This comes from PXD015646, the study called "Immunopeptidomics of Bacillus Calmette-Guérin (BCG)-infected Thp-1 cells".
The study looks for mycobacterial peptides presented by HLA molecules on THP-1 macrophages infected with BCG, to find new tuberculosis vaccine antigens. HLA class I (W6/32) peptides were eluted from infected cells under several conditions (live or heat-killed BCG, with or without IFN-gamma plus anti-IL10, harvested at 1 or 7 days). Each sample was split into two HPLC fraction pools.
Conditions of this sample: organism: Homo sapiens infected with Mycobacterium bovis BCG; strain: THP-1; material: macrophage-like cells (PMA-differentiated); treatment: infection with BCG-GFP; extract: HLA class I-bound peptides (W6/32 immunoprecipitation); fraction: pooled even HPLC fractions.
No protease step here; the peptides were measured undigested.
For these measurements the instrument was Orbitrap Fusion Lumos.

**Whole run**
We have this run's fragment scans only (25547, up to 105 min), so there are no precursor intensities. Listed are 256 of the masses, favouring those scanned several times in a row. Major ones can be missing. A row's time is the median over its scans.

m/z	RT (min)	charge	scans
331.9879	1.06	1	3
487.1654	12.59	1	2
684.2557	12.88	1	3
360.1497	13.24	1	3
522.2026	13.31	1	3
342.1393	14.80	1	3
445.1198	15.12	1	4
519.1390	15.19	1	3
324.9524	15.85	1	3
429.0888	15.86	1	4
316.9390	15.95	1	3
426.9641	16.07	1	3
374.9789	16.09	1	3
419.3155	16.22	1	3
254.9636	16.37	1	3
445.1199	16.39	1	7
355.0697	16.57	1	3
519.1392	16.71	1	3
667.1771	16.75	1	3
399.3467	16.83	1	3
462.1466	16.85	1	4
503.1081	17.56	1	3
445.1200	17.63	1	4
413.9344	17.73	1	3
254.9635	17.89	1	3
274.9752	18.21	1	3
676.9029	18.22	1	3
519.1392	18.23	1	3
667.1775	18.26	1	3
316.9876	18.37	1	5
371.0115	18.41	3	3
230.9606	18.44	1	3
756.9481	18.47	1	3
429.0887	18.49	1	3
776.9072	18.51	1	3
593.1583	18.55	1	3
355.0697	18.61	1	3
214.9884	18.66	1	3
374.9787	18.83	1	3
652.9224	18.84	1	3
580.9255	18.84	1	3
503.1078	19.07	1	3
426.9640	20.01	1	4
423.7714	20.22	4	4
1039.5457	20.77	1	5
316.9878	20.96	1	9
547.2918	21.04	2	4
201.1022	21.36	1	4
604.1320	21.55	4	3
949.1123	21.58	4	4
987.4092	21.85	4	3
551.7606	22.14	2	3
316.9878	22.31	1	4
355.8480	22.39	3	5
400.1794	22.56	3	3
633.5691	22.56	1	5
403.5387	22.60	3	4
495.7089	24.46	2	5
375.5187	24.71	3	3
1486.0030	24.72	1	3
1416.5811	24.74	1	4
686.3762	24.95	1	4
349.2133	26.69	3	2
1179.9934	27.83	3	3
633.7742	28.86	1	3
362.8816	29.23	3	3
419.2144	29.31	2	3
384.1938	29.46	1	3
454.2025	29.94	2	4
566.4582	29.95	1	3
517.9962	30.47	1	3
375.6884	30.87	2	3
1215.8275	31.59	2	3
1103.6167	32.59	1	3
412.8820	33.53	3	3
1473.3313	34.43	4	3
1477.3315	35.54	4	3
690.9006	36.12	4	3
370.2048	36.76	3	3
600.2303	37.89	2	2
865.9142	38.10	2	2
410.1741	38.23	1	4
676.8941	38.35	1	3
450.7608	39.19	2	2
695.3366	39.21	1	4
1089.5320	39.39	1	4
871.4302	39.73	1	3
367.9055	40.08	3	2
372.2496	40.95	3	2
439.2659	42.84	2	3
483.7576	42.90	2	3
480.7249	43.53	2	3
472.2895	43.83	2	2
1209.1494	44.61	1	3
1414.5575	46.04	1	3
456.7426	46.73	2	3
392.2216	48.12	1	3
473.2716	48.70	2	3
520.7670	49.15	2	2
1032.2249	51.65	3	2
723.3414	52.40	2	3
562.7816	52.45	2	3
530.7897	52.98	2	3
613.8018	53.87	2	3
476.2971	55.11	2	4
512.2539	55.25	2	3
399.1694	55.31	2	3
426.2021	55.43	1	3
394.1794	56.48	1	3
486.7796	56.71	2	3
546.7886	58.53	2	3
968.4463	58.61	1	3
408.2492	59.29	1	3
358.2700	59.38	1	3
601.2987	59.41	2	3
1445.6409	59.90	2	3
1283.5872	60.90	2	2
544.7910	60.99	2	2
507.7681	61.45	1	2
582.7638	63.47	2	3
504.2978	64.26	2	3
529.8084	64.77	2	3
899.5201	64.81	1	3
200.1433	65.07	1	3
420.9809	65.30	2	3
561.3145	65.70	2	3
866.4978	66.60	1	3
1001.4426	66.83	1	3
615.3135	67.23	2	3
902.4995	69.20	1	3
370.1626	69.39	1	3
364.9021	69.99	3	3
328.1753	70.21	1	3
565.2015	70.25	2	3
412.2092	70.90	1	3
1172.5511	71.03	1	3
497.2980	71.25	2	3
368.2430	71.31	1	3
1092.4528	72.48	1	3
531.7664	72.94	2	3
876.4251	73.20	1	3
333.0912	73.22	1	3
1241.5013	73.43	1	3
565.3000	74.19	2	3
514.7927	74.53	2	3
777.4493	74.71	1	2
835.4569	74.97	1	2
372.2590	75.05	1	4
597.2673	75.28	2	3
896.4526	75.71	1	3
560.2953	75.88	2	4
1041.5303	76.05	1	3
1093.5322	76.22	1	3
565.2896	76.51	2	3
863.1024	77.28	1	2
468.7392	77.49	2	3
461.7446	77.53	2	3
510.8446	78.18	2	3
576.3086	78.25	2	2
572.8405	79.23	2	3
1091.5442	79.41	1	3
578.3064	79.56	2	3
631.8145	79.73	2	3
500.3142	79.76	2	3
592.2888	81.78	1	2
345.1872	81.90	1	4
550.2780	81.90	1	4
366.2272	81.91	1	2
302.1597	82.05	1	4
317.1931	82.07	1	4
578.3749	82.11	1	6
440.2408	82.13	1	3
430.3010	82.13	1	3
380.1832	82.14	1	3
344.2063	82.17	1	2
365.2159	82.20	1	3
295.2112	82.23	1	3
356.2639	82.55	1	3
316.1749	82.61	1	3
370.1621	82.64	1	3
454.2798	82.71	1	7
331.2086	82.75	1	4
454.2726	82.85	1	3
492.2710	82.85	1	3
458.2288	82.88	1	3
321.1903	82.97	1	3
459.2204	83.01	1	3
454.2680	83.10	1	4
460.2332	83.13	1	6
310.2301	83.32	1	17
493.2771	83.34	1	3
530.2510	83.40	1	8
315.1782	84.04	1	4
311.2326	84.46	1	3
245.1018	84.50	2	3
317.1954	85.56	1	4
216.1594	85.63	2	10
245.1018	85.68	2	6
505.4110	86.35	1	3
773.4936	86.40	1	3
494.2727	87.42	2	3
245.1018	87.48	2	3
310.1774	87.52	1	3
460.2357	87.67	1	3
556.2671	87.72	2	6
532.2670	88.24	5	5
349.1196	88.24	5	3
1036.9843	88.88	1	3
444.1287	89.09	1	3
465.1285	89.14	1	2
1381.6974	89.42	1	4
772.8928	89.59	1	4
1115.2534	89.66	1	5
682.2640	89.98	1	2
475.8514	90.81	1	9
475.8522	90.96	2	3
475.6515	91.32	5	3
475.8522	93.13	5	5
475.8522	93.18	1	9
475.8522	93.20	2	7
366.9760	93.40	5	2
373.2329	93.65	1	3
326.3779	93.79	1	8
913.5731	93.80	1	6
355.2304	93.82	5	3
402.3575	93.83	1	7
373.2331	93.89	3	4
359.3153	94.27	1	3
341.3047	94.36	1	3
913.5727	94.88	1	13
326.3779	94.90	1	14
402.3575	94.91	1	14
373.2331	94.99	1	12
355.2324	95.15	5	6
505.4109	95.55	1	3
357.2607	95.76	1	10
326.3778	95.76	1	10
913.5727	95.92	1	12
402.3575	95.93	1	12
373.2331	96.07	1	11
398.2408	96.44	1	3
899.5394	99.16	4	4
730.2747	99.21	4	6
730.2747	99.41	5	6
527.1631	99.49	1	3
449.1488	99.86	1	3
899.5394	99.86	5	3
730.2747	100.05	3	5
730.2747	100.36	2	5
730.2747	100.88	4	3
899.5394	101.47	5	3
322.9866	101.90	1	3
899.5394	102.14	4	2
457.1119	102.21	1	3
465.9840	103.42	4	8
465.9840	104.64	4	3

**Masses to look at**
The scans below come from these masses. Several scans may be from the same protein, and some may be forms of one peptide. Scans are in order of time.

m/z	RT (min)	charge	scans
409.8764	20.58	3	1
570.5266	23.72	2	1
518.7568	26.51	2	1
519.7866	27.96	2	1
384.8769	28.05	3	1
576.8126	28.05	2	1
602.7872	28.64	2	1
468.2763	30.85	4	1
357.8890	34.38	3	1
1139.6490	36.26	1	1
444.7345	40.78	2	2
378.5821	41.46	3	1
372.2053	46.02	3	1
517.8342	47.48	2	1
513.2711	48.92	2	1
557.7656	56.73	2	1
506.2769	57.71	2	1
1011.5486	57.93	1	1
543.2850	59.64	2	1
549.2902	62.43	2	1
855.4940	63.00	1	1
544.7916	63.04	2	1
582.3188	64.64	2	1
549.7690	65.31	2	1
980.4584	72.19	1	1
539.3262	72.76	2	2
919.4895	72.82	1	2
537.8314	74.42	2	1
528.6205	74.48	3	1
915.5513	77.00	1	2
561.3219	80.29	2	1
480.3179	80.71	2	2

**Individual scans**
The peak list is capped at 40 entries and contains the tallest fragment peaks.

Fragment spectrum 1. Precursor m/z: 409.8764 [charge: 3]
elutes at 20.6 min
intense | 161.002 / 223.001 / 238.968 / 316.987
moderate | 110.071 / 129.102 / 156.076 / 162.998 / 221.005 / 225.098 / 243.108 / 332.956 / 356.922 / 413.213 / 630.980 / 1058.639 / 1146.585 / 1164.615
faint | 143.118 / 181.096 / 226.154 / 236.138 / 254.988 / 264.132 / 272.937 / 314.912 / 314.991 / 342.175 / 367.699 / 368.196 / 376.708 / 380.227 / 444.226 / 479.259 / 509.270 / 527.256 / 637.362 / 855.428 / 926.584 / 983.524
Peak labels: 156.08 is y(1), 243.11 is y(2), 342.18 is y(3), 413.21 is y(4), 527.26 is y(5), 264.13 is y(5)^2+, 855.43 is y(8), 983.52 is y(9), 444.23 is b(4), 225.10 is y(2)-H2O, 181.10 is b(2)-CH4SO, 380.23 is b(4)-CH4SO, 509.27 is b(5)-CH4SO, 637.36 is b(6)-CH4SO, 110.07 is immonium H
First choice: M(+15.99)PKAEKNAVSH (0.99)

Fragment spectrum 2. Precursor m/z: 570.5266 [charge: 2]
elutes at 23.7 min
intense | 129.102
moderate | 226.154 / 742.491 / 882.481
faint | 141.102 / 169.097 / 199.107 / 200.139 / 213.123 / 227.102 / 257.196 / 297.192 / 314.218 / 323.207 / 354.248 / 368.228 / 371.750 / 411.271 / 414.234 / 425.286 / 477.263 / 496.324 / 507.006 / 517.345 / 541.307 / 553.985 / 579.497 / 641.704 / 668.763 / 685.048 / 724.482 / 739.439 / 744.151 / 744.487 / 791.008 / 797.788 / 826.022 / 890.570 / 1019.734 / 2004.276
Peak labels: -
First choice: none found

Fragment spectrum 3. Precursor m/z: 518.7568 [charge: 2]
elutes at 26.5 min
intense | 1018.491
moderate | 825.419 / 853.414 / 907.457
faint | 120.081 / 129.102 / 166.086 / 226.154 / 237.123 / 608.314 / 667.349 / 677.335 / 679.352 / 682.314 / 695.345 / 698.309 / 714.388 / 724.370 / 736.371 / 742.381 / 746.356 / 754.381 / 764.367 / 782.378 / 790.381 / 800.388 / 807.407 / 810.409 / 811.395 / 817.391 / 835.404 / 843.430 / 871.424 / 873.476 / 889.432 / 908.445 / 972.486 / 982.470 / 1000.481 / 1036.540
Peak labels: 166.09 is y(1), 237.12 is y(2), 682.31 is y(6), 810.41 is y(7), 907.46 is y(8), 800.39 is b(7), 871.42 is b(8), 608.31 is b(5)-H2O, 695.35 is b(6)-H2O, 782.38 is b(7)-H2O, 853.41 is b(8)-H2O, 843.43 is a(8), 120.08 is immonium F
First choice: EPKRDSSAF (0.99)

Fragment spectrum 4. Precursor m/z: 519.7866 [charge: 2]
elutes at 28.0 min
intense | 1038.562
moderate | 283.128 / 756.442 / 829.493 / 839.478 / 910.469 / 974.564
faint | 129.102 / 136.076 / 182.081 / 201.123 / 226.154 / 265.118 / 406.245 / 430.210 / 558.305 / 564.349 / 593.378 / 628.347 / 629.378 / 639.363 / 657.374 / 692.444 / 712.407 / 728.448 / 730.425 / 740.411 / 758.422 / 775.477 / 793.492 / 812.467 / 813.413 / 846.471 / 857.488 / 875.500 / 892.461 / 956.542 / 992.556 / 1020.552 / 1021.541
Peak labels: 182.08 is y(1), 283.13 is y(2), 813.41 is y(7), 910.47 is y(8), 226.15 is b(2), 430.21 is b(4), 558.31 is b(5), 657.37 is b(6), 756.44 is b(7), 857.49 is b(8), 265.12 is y(2)-H2O, 846.47 is y(8)-CH4SO, 892.46 is y(8)-H2O, 593.38 is b(6)-CH4SO, 639.36 is b(6)-H2O, 692.44 is b(7)-CH4SO, 793.49 is b(8)-CH4SO, 839.48 is b(8)-H2O, 629.38 is a(6), 728.45 is a(7), 829.49 is a(8), 1038.56 is precursor, 628.35 is int. PM(+15.99)GKVV, 136.08 is immonium Y
First choice: KPM(+15.99)GKVVTY (0.99)

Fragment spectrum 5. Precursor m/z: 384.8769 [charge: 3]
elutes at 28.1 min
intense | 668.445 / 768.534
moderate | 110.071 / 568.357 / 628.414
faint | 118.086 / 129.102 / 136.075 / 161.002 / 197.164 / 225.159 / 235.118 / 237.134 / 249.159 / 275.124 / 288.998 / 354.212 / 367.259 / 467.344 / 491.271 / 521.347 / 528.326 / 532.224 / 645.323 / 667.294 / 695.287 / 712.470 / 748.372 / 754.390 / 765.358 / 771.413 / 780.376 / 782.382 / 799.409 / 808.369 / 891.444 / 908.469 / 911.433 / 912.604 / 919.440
Peak labels: 118.09 is y(1), 354.21 is y(3), 491.27 is y(4), 748.37 is y(6), 911.43 is y(7), 799.41 is b(6), 225.16 is b(2)-NH3, 645.32 is b(5)-NH3, 782.38 is b(6)-NH3, 919.44 is b(7)-NH3, 771.41 is a(6), 110.07 is immonium H, 136.08 is immonium Y
First choice: KLYEQHHVV (0.99)

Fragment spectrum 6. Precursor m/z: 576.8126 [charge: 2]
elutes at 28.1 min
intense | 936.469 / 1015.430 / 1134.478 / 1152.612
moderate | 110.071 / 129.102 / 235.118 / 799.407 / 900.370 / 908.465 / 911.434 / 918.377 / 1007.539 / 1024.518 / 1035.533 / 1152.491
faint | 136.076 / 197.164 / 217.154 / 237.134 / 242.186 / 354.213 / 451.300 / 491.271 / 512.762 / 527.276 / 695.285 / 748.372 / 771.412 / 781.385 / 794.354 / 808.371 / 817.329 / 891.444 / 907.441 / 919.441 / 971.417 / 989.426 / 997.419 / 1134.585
The same neutral mass as scan 5, in a different charge state and at about the same time. Shared peaks include scan 5's b(6), y(3), y(4), y(6) and y(7).
Peak labels: 217.15 is y(2), 354.21 is y(3), 491.27 is y(4), 748.37 is y(6), 911.43 is y(7), 1024.52 is y(8), 512.76 is y(8)^2+, 242.19 is b(2), 799.41 is b(6), 936.47 is b(7), 1035.53 is b(8), 919.44 is b(7)-NH3, 771.41 is a(6), 908.47 is a(7), 1007.54 is a(8), 1152.61 is precursor, 110.07 is immonium H, 136.08 is immonium Y
First choice: KLYEQHHVV (0.99)

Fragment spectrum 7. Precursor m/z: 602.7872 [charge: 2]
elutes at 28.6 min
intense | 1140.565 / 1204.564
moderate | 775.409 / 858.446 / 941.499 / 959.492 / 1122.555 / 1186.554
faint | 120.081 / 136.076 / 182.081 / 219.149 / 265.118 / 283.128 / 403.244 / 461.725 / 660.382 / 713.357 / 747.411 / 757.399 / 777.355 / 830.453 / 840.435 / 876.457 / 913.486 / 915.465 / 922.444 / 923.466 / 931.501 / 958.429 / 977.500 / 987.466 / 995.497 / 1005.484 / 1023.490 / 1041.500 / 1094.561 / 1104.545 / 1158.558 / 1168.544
Peak labels: 182.08 is y(1), 283.13 is y(2), 958.43 is y(7), 403.24 is b(3), 660.38 is b(5), 775.41 is b(6), 922.44 is b(7), 461.73 is b(7)^2+, 1023.49 is b(8), 265.12 is y(2)-H2O, 757.40 is b(6)-H2O, 858.45 is b(7)-CH4SO, 959.49 is b(8)-CH4SO, 1005.48 is b(8)-H2O, 219.15 is a(2), 747.41 is a(6), 995.50 is a(8), 1204.56 is precursor, 120.08 is immonium F, 136.08 is immonium Y
First choice: FVRKEDM(+15.99)TY (0.99)

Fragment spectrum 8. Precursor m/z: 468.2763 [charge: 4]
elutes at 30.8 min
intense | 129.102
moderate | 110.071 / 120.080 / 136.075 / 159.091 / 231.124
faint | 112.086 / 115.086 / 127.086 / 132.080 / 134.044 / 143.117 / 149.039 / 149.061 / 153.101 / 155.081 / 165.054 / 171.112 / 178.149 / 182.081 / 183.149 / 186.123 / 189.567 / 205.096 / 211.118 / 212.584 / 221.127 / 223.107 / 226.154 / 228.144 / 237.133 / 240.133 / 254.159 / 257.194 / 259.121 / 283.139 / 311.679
Peak labels: -
First choice: no reliable match

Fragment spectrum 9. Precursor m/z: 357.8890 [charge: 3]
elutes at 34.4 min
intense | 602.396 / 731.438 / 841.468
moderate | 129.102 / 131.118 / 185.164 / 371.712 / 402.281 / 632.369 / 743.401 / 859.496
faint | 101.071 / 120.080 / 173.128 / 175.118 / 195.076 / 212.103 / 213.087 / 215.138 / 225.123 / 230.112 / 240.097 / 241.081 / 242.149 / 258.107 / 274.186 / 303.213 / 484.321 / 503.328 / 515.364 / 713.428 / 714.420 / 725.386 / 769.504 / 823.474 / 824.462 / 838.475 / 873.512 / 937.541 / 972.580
Peak labels: 274.19 is y(2), 402.28 is y(3), 515.36 is y(4), 602.40 is y(5), 731.44 is y(6), 859.50 is y(7), 972.58 is y(8), 713.43 is y(6)-H2O, 937.54 is b(8)-NH3, 185.16 is a(2), 230.11 is int. QE-CO, 240.10 is int. QE-H2O, 242.15 is int. LQ, 258.11 is int. QE, 101.07 is immonium Q
First choice: VLQESIKRV (0.99)

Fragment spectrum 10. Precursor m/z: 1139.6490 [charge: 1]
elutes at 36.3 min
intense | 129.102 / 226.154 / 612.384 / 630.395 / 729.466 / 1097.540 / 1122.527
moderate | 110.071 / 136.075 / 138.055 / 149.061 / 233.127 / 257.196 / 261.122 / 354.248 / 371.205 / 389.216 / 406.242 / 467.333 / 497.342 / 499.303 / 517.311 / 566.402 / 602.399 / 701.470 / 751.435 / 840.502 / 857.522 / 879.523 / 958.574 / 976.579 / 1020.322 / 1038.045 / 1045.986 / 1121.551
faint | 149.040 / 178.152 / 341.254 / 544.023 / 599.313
Peak labels: 751.44 is y(6), 879.52 is y(7), 976.58 is y(8), 261.12 is b(2), 389.22 is b(3), 517.31 is b(4), 630.40 is b(5), 729.47 is b(6), 857.52 is b(7), 958.57 is b(8), 499.30 is b(4)-H2O, 612.38 is b(5)-H2O, 840.50 is b(7)-NH3, 233.13 is a(2), 602.40 is a(5), 701.47 is a(6), 226.15 is int. PK, 257.20 is int. KK, 341.25 is int. KLV, 354.25 is int. PKK, 467.33 is int. PKKL, 566.40 is int. PKKLV, 136.08 is immonium Y
First choice: YPKKLVQTY (0.99)

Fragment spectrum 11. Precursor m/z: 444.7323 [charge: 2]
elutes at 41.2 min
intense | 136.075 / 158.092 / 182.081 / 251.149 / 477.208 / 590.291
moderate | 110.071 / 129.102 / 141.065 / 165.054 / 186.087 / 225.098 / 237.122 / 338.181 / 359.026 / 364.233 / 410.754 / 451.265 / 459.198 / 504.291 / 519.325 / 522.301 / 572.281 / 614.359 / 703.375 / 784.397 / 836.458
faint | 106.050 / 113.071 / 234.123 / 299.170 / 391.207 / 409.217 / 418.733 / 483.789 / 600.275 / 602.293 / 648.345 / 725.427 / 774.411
Peak labels: 182.08 is y(1), 477.21 is y(4), 590.29 is y(5), 703.38 is y(6), 774.41 is y(7), 186.09 is b(2), 299.17 is b(3), 459.20 is y(4)-H2O, 572.28 is y(5)-H2O, 158.09 is a(2), 225.10 is int. HS, 251.15 is int. LH, 338.18 is int. LHS, 364.23 is int. ILH, 409.22 is int. LHSA, 451.27 is int. ILHS, 110.07 is immonium H, 136.08 is immonium Y
First choice: NAILHSAY (0.99)

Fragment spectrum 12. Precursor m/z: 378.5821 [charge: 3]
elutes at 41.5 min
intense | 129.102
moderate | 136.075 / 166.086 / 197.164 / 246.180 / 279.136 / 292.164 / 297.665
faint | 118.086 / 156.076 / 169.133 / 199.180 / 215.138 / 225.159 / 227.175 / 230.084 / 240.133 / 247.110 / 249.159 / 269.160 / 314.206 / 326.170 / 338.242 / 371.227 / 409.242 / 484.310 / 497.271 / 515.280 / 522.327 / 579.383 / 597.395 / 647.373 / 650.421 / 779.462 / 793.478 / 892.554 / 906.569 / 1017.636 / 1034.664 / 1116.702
Peak labels: 118.09 is y(1), 246.18 is y(2), 409.24 is y(3), 522.33 is y(4), 650.42 is y(5), 779.46 is y(6), 892.55 is y(7), 484.31 is b(4), 225.16 is b(2)-NH3, 338.24 is b(3)-NH3, 169.13 is b(3)-H2O^2+, 371.23 is int. LEK, 136.08 is immonium Y
First choice: KLLEKLYKV (0.99)

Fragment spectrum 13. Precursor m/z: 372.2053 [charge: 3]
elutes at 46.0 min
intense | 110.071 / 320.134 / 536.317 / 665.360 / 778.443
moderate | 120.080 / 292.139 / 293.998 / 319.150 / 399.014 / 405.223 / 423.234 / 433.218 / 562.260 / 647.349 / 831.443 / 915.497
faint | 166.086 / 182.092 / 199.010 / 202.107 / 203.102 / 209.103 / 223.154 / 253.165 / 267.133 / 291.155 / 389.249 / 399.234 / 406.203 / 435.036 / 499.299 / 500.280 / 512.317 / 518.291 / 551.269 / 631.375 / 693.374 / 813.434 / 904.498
Peak labels: 166.09 is y(1), 267.13 is y(2), 423.23 is y(3), 536.32 is y(4), 665.36 is y(5), 778.44 is y(6), 915.50 is y(7), 405.22 is y(3)-H2O, 406.20 is y(3)-NH3, 647.35 is y(5)-H2O, 182.09 is b(2)-H2O, 319.15 is b(3)-H2O, 320.13 is b(3)-NH3, 433.22 is b(4)-NH3, 562.26 is b(5)-NH3, 831.44 is b(7)-NH3, 209.10 is int. AH, 399.23 is int. ELR, 500.28 is int. ELRT, 512.32 is int. LELR, 110.07 is immonium H, 120.08 is immonium F
First choice: QAHLELRTF (0.99)

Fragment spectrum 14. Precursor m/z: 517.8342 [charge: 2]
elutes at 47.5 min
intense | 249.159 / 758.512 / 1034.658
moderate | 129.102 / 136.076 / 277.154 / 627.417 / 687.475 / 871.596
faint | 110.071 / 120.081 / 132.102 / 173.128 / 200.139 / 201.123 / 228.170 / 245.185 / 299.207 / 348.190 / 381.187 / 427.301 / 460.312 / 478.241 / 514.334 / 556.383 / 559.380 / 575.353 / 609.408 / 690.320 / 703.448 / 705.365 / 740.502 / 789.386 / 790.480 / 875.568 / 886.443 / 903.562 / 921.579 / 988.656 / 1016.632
Peak labels: 132.10 is y(1), 245.19 is y(2), 460.31 is y(4), 559.38 is y(5), 687.48 is y(6), 758.51 is y(7), 871.60 is y(8), 277.15 is b(2), 348.19 is b(3), 575.35 is b(5), 703.45 is b(6), 790.48 is b(7), 903.56 is b(8), 740.50 is y(7)-H2O, 249.16 is a(2), 875.57 is a(8), 1034.66 is precursor, 173.13 is int. SL-CO, 200.14 is int. AK, 201.12 is int. SL, 228.17 is int. KV, 299.21 is int. AKV, 427.30 is int. AKVK, 136.08 is immonium Y
First choice: YLAKVKSLL (0.99)

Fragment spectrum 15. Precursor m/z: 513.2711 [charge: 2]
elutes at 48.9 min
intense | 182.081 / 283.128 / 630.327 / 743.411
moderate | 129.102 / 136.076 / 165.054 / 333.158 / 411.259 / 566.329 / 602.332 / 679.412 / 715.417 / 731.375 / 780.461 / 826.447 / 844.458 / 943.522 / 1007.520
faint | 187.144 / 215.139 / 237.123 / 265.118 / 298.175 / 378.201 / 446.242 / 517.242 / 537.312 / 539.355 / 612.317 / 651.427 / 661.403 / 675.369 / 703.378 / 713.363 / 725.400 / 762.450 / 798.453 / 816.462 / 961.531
Peak labels: 182.08 is y(1), 283.13 is y(2), 333.16 is b(3), 517.24 is b(5), 630.33 is b(6), 743.41 is b(7), 844.46 is b(8), 265.12 is y(2)-H2O, 378.20 is y(3)-H2O, 675.37 is y(6)-H2O, 566.33 is b(6)-CH4SO, 612.32 is b(6)-H2O, 679.41 is b(7)-CH4SO, 725.40 is b(7)-H2O, 780.46 is b(8)-CH4SO, 826.45 is b(8)-H2O, 602.33 is a(6), 715.42 is a(7), 816.46 is a(8), 187.14 is int. LT-CO, 215.14 is int. LT, 298.18 is int. PSI, 411.26 is int. PSIL, 136.08 is immonium Y
First choice: M(+15.99)GKPSILTY (0.99)

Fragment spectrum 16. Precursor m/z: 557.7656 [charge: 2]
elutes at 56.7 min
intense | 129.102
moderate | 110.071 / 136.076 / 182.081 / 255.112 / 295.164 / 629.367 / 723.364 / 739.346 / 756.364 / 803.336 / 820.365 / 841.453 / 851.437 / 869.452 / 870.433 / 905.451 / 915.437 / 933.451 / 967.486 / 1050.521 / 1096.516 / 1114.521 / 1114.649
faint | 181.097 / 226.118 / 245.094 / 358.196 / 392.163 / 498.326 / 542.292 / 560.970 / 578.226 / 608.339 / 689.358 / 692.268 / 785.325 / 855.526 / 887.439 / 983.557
Peak labels: 182.08 is y(1), 295.16 is y(2), 608.34 is y(5), 723.36 is y(6), 870.43 is y(7), 967.49 is y(8), 245.09 is b(2), 392.16 is b(3), 578.23 is b(5), 692.27 is b(6), 820.37 is b(7), 933.45 is b(8), 181.10 is b(2)-CH4SO, 756.36 is b(7)-CH4SO, 803.34 is b(7)-NH3, 869.45 is b(8)-CH4SO, 915.44 is b(8)-H2O, 905.45 is a(8), 1114.52 is precursor, 136.08 is immonium Y
First choice: M(+15.99)PFDANKLY (0.99)

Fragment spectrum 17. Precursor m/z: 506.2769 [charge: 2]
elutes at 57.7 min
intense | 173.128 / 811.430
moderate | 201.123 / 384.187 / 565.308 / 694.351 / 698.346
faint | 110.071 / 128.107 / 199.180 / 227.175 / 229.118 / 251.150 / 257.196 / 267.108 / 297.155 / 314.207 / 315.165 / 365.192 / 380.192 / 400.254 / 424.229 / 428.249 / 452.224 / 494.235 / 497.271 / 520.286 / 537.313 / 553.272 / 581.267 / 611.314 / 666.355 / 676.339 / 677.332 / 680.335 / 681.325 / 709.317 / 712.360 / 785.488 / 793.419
Peak labels: 384.19 is y(3), 497.27 is y(4), 611.31 is y(5), 698.35 is y(6), 811.43 is y(7), 201.12 is b(2), 314.21 is b(3), 229.12 is y(2)-H2O, 297.16 is y(5)-H2O^2+, 680.34 is y(6)-H2O, 681.33 is y(6)-NH3, 793.42 is y(7)-H2O, 173.13 is a(2), 199.18 is int. IL-CO, 227.18 is int. IL, 251.15 is int. IH, 267.11 is int. HE, 315.17 is int. LSN, 365.19 is int. NIH, 380.19 is int. IHE, 428.25 is int. ILSN, 452.22 is int. SNIH, 494.24 is int. NIHE, 110.07 is immonium H
First choice: SILSNIHEV (0.99)

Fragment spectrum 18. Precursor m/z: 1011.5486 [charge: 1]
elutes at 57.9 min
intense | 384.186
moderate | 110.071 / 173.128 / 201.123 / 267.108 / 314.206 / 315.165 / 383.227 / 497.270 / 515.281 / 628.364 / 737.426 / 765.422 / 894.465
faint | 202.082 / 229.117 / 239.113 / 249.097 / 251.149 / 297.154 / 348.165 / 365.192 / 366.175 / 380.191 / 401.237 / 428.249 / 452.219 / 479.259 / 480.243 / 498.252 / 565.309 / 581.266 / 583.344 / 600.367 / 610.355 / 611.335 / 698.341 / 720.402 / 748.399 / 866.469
The same neutral mass as scan 17, in a different charge state and at about the same time. Shared peaks include that scan's b(2), b(3), y(3), y(4) and y(6).
Peak labels: 384.19 is y(3), 497.27 is y(4), 698.34 is y(6), 201.12 is b(2), 314.21 is b(3), 401.24 is b(4), 515.28 is b(5), 628.36 is b(6), 765.42 is b(7), 894.47 is b(8), 229.12 is y(2)-H2O, 366.18 is y(3)-H2O, 479.26 is y(4)-H2O, 383.23 is b(4)-H2O, 498.25 is b(5)-NH3, 610.36 is b(6)-H2O, 611.34 is b(6)-NH3, 748.40 is b(7)-NH3, 173.13 is a(2), 600.37 is a(6), 737.43 is a(7), 866.47 is a(8), 202.08 is int. SN, 239.11 is int. HE-CO, 249.10 is int. HE-H2O, 251.15 is int. IH, 267.11 is int. HE, 297.15 is int. LSN-H2O, 315.17 is int. LSN, 365.19 is int. NIH, 380.19 is int. IHE, 428.25 is int. ILSN, 110.07 is immonium H
First choice: SILSNIHEV (0.99)

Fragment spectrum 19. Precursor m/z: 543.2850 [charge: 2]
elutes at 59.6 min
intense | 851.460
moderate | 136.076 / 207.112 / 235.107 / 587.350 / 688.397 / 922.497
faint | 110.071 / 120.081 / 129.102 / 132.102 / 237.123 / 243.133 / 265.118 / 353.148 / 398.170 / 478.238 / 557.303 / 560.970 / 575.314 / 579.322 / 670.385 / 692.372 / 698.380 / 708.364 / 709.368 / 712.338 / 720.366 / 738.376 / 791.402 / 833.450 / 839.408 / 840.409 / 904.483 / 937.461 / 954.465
Peak labels: 132.10 is y(1), 587.35 is y(5), 688.40 is y(6), 851.46 is y(7), 922.50 is y(8), 235.11 is b(2), 398.17 is b(3), 712.34 is b(6), 954.47 is b(8), 243.13 is y(2)-H2O, 670.39 is y(6)-H2O, 833.45 is y(7)-H2O, 904.48 is y(8)-H2O, 207.11 is a(2), 237.12 is int. YT-CO, 265.12 is int. YT, 478.24 is int. YTGR, 136.08 is immonium Y
First choice: YAYTGRLEL (0.99)

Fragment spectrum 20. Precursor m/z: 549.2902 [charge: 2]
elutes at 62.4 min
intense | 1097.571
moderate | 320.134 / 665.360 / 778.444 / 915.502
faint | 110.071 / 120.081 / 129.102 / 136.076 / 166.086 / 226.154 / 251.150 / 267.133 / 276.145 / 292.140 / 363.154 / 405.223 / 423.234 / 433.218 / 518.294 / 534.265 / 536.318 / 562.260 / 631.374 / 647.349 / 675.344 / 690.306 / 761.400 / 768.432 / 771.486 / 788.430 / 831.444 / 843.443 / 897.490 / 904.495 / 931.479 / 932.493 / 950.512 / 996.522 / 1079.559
Compared with scan 13, the neutral mass is about 17.03 Da lighter. Shared peaks include scan 13's y(1), y(2), y(3), y(4), y(5), y(6) and y(7).
Peak labels: 166.09 is y(1), 267.13 is y(2), 423.23 is y(3), 536.32 is y(4), 665.36 is y(5), 778.44 is y(6), 915.50 is y(7), 320.13 is b(3), 433.22 is b(4), 562.26 is b(5), 675.34 is b(6), 831.44 is b(7), 932.49 is b(8), 405.22 is y(3)-H2O, 647.35 is y(5)-H2O, 897.49 is y(7)-H2O, 292.14 is a(3), 534.27 is a(5), 904.50 is a(8), 1097.57 is precursor, 251.15 is int. HL, 110.07 is immonium H, 120.08 is immonium F
First choice: (-17.03)-QAHLELRTF (0.99)

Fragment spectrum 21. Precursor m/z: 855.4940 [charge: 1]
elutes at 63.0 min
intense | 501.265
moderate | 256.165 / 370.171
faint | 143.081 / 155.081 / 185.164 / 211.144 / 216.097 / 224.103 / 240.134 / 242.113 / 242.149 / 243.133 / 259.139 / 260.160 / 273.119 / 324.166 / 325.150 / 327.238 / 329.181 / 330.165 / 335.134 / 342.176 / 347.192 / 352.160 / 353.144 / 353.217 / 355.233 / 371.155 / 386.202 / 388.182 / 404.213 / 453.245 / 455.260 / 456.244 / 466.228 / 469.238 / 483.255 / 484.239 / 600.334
Peak labels: 260.16 is y(2), 347.19 is y(3), 404.21 is y(4), 501.27 is y(5), 600.33 is y(6), 143.08 is b(2), 256.17 is b(3), 355.23 is b(4), 242.15 is y(2)-H2O, 329.18 is y(3)-H2O, 386.20 is y(4)-H2O, 483.26 is y(5)-H2O, 484.24 is y(5)-NH3, 327.24 is a(4), 155.08 is int. PG, 216.10 is int. SQ, 224.10 is int. PGS-H2O, 242.11 is int. PGS, 273.12 is int. GSQ, 370.17 is int. PGSQ
First choice: AAIVPGSQL (0.99)

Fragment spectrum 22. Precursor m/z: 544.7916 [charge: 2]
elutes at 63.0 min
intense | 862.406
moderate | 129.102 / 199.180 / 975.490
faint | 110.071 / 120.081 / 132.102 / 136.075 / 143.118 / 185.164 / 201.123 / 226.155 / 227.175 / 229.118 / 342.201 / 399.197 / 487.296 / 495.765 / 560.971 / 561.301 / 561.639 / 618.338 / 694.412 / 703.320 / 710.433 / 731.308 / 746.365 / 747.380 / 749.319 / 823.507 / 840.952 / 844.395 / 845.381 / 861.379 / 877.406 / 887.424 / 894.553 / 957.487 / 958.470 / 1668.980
Peak labels: 132.10 is y(1), 487.30 is y(4), 618.34 is y(5), 747.38 is y(6), 862.41 is y(7), 975.49 is y(8), 227.18 is b(2), 342.20 is b(3), 957.49 is b(8), 844.40 is y(7)-H2O, 845.38 is y(7)-NH3, 958.47 is y(8)-NH3, 199.18 is a(2), 201.12 is int. LD-CO, 229.12 is int. LD
First choice: ILDEMRAQL (0.99)

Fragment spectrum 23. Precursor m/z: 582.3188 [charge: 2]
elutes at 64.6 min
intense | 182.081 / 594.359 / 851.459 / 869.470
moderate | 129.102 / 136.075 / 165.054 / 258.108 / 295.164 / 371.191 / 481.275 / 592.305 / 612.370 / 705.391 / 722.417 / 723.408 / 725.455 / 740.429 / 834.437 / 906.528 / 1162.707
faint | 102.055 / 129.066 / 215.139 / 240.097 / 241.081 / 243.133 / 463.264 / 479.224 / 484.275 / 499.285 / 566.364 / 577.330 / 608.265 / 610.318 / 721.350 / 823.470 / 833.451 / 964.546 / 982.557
Peak labels: 182.08 is y(1), 295.16 is y(2), 906.53 is y(7), 258.11 is b(2), 499.29 is b(4), 612.37 is b(5), 740.43 is b(6), 869.47 is b(7), 982.56 is b(8), 240.10 is b(2)-H2O, 241.08 is b(2)-NH3, 481.28 is b(4)-H2O, 594.36 is b(5)-H2O, 722.42 is b(6)-H2O, 723.41 is b(6)-NH3, 851.46 is b(7)-H2O, 964.55 is b(8)-H2O, 102.06 is a(1), 215.14 is int. EL-CO, 243.13 is int. EL, 371.19 is int. LQE, 484.28 is int. LLQE, 136.08 is immonium Y
First choice: EQKLLQELY (0.99)

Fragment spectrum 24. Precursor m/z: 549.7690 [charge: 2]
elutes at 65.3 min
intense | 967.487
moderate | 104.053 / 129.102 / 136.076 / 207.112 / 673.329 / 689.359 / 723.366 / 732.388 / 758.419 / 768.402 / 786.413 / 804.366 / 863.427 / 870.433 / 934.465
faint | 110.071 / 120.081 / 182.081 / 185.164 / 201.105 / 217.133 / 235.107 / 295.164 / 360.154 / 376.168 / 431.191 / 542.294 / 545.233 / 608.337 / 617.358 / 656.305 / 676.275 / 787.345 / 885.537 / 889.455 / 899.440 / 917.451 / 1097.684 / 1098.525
Against scan 16, this peptide measures about 15.99 Da lighter. Shared peaks include scan 16's y(1), y(2), y(5), y(6), y(7) and y(8). Shifted by that mass: that scan's b(3) to 376.17, b(6) to 676.28, b(7) to 804.37, b(8) to 917.45.
Peak labels: 182.08 is y(1), 295.16 is y(2), 608.34 is y(5), 723.37 is y(6), 870.43 is y(7), 967.49 is y(8), 376.17 is b(3), 676.28 is b(6), 804.37 is b(7), 917.45 is b(8), 787.35 is b(7)-NH3, 899.44 is b(8)-H2O, 201.11 is a(2), 889.46 is a(8), 1098.53 is precursor, 360.15 is int. PFD, 431.19 is int. PFDA, 545.23 is int. PFDAN, 673.33 is int. PFDANK, 104.05 is immonium M, 120.08 is immonium F, 136.08 is immonium Y
First choice: MPFDANKLY (0.99)

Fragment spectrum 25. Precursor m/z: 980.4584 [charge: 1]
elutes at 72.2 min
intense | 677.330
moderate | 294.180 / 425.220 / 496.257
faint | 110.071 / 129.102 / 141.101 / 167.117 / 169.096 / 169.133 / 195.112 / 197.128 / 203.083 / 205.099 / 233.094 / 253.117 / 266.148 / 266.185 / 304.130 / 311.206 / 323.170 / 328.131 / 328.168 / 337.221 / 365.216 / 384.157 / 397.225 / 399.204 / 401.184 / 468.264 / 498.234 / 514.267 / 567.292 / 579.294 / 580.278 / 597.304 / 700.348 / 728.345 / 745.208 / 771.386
Peak labels: 253.12 is y(2), 384.16 is y(3), 580.28 is y(5), 677.33 is y(6), 233.09 is b(2), 304.13 is b(3), 401.18 is b(4), 498.23 is b(5), 597.30 is b(6), 728.35 is b(7), 579.29 is b(6)-H2O, 205.10 is a(2), 700.35 is a(7), 266.15 is int. APP, 294.18 is int. PPV, 328.17 is int. PVM, 365.22 is int. APPV, 399.20 is int. PVMA, 425.22 is int. PPVM, 496.26 is int. PPVMA
First choice: TMAPPVMAY (0.99)

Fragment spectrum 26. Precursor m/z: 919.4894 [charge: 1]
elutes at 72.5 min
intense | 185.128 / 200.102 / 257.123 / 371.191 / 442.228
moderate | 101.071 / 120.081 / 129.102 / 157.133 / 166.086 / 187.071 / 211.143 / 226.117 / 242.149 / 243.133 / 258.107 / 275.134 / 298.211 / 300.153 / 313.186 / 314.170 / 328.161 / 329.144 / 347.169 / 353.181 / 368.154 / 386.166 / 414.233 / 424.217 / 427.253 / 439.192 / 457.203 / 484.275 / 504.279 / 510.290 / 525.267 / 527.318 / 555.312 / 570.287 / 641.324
Peak labels: 166.09 is y(1), 185.13 is b(2), 313.19 is b(3), 442.23 is b(4), 555.31 is b(5), 347.17 is y(3)-H2O, 424.22 is b(4)-H2O, 157.13 is a(2), 414.23 is a(4), 527.32 is a(5), 329.14 is int. AQE, 353.18 is int. QEL-H2O, 371.19 is int. QEL, 101.07 is immonium Q, 120.08 is immonium F
First choice: LAQELQAF (0.45); else LQAELQAF (0.25); else LAIEGAQAF (0.10); else LAEQLAQF (0.05)
More than one sequence is compatible with the scan.

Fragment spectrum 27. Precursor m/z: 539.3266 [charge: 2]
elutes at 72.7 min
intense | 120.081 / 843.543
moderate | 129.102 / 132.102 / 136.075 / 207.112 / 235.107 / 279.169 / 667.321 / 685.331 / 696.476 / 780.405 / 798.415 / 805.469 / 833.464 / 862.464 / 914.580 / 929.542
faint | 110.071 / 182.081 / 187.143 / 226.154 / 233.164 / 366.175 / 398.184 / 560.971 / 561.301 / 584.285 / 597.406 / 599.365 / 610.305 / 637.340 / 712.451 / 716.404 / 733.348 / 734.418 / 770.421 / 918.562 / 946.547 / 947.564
Peak labels: 132.10 is y(1), 597.41 is y(5), 696.48 is y(6), 843.54 is y(7), 914.58 is y(8), 235.11 is b(2), 637.34 is b(5), 833.46 is b(7), 946.55 is b(8), 207.11 is a(2), 805.47 is a(7), 120.08 is immonium F, 136.08 is immonium Y
First choice: YAFVRPVIL (0.99)

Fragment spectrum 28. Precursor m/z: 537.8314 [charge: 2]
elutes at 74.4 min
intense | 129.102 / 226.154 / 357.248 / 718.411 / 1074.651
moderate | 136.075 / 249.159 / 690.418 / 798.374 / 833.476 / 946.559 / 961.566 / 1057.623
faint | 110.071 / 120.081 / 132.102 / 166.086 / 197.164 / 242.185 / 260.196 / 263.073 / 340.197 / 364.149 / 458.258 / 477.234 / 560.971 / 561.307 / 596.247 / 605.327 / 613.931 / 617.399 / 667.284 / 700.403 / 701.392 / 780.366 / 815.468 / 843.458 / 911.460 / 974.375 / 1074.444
Peak labels: 132.10 is y(1), 260.20 is y(2), 357.25 is y(3), 617.40 is y(5), 833.48 is y(7), 946.56 is y(8), 242.19 is b(2), 458.26 is b(4), 605.33 is b(5), 718.41 is b(6), 815.47 is b(7), 700.40 is b(6)-H2O, 701.39 is b(6)-NH3, 690.42 is a(6), 1074.65 is precursor, 364.15 is int. TDF, 477.23 is int. LTDF, 120.08 is immonium F
First choice: KLTDFLPKL (0.99)

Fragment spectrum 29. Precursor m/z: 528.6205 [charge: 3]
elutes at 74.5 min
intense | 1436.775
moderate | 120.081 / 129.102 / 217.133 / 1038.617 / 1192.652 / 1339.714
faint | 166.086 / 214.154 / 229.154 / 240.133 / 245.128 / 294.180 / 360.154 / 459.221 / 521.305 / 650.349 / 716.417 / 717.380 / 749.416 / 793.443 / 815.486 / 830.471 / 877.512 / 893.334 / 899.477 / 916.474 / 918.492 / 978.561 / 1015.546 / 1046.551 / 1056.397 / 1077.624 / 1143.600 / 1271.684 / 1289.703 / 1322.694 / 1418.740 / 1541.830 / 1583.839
Peak labels: 166.09 is y(1), 294.18 is y(2), 521.31 is y(4), 650.35 is y(5), 749.42 is y(6), 877.51 is y(7), 978.56 is y(8), 1077.62 is y(9), 1192.65 is y(10), 1339.71 is y(11), 1436.78 is y(12), 245.13 is b(2), 1322.69 is y(11)-NH3, 217.13 is a(2), 1583.84 is precursor, 360.15 is int. PFD, 459.22 is int. PFDV, 120.08 is immonium F
First choice: FPFDVTKVEVQKF (0.99)

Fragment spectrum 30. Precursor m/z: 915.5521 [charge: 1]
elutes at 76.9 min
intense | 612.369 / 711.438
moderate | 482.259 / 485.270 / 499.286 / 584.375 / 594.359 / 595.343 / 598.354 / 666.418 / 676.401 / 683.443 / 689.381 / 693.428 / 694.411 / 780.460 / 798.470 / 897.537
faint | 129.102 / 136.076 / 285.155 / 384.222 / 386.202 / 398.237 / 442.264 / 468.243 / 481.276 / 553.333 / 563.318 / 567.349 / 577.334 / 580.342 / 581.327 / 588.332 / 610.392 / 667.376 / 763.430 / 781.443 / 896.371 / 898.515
Peak labels: 588.33 is y(6), 689.38 is y(7), 442.26 is b(4), 499.29 is b(5), 612.37 is b(6), 711.44 is b(7), 798.47 is b(8), 481.28 is b(5)-H2O, 482.26 is b(5)-NH3, 594.36 is b(6)-H2O, 595.34 is b(6)-NH3, 693.43 is b(7)-H2O, 694.41 is b(7)-NH3, 780.46 is b(8)-H2O, 781.44 is b(8)-NH3, 584.38 is a(6), 683.44 is a(7), 897.54 is precursor-H2O, 898.52 is precursor-NH3, 285.16 is int. NGL, 384.22 is int. NGLV, 386.20 is int. LTNG
First choice: ILTNGLVSV (0.99)

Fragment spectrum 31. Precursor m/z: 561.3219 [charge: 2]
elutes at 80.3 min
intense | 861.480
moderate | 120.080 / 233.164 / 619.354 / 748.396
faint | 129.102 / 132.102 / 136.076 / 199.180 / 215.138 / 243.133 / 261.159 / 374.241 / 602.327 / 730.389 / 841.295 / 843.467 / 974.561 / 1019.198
Peak labels: 132.10 is y(1), 619.35 is y(5), 748.40 is y(6), 861.48 is y(7), 974.56 is y(8), 261.16 is b(2), 374.24 is b(3), 843.47 is b(7), 602.33 is y(5)-NH3, 730.39 is y(6)-H2O, 233.16 is a(2), 215.14 is int. LE-CO, 243.13 is int. LE, 120.08 is immonium F
First choice: FILEPRSFL (0.99)

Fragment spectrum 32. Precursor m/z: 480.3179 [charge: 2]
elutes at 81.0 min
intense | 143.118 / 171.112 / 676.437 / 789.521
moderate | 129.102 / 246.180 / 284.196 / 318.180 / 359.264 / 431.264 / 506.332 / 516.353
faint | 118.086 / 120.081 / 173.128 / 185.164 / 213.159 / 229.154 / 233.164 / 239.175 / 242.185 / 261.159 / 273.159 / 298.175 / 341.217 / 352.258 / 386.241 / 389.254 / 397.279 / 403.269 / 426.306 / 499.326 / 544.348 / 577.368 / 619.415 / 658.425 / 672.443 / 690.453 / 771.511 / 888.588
Peak labels: 118.09 is y(1), 246.18 is y(2), 359.26 is y(3), 506.33 is y(4), 619.42 is y(5), 676.44 is y(6), 789.52 is y(7), 888.59 is y(8), 171.11 is b(2), 284.20 is b(3), 341.22 is b(4), 229.15 is y(2)-NH3, 143.12 is a(2), 185.16 is int. VL-CO, 213.16 is int. VL, 233.16 is int. IF-CO, 242.19 is int. LK, 261.16 is int. IF, 318.18 is int. GIF, 389.25 is int. FLK, 431.26 is int. LGIF, 120.08 is immonium F
First choice: AVLGIFLKV (0.99)

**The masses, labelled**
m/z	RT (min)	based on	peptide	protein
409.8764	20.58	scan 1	M(+15.99)PKAEKNAVSH	ITPA
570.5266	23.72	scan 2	not assigned	-
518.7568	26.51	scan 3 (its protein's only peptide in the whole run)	EPKRDSSAF	PRAM1 (rests on one peptide)
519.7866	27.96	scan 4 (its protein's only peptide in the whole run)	KPM(+15.99)GKVVTY	VAT1 (rests on one peptide)
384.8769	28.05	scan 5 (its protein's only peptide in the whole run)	KLYEQHHVV	DHCR24 (rests on one peptide)
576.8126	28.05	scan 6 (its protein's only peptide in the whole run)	KLYEQHHVV	DHCR24 (rests on one peptide)
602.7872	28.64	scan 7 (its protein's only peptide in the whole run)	FVRKEDM(+15.99)TY	SRSF1 (rests on one peptide)
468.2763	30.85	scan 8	not assigned	-
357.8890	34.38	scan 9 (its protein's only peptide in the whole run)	VLQESIKRV	TAF5L (rests on one peptide)
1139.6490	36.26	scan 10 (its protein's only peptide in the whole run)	YPKKLVQTY	TUBG2 (or a close relative) (rests on one peptide)
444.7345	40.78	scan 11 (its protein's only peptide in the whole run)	NAILHSAY	NOL11 (rests on one peptide)
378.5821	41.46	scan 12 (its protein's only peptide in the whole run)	KLLEKLYKV	HERC3 (rests on one peptide)
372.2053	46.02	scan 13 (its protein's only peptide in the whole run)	QAHLELRTF	CDC5L (rests on one peptide)
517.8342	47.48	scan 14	YLAKVKSLL	DNMT1
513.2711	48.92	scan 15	M(+15.99)GKPSILTY	HDHD5
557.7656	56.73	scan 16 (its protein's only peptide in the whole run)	M(+15.99)PFDANKLY	CTNNBL1 (rests on one peptide)
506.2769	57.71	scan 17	SILSNIHEV	ABCA1
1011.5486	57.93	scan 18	SILSNIHEV	ABCA1
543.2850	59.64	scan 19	YAYTGRLEL	KLHL5
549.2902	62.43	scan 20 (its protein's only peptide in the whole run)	(-17.03)-QAHLELRTF	CDC5L (rests on one peptide)
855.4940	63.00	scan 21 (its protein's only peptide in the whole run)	AAIVPGSQL	IL15RA (rests on one peptide)
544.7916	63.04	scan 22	ILDEMRAQL	OAS3
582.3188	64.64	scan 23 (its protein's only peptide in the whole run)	EQKLLQELY	CNOT4 (rests on one peptide)
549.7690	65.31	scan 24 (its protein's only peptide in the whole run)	MPFDANKLY	CTNNBL1 (rests on one peptide)
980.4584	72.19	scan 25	TMAPPVMAY	PICALM
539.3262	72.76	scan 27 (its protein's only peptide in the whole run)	YAFVRPVIL	JMJD8 (rests on one peptide)
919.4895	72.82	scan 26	LAQELQAF (only a guess)	-
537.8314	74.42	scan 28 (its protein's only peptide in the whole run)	KLTDFLPKL	USP25 (rests on one peptide)
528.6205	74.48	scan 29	FPFDVTKVEVQKF	RBM12B
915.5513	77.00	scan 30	ILTNGLVSV	TDRD7
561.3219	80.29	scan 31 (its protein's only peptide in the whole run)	FILEPRSFL	OSBPL8 (rests on one peptide)
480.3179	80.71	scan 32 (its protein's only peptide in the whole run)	AVLGIFLKV	CA2 (rests on one peptide)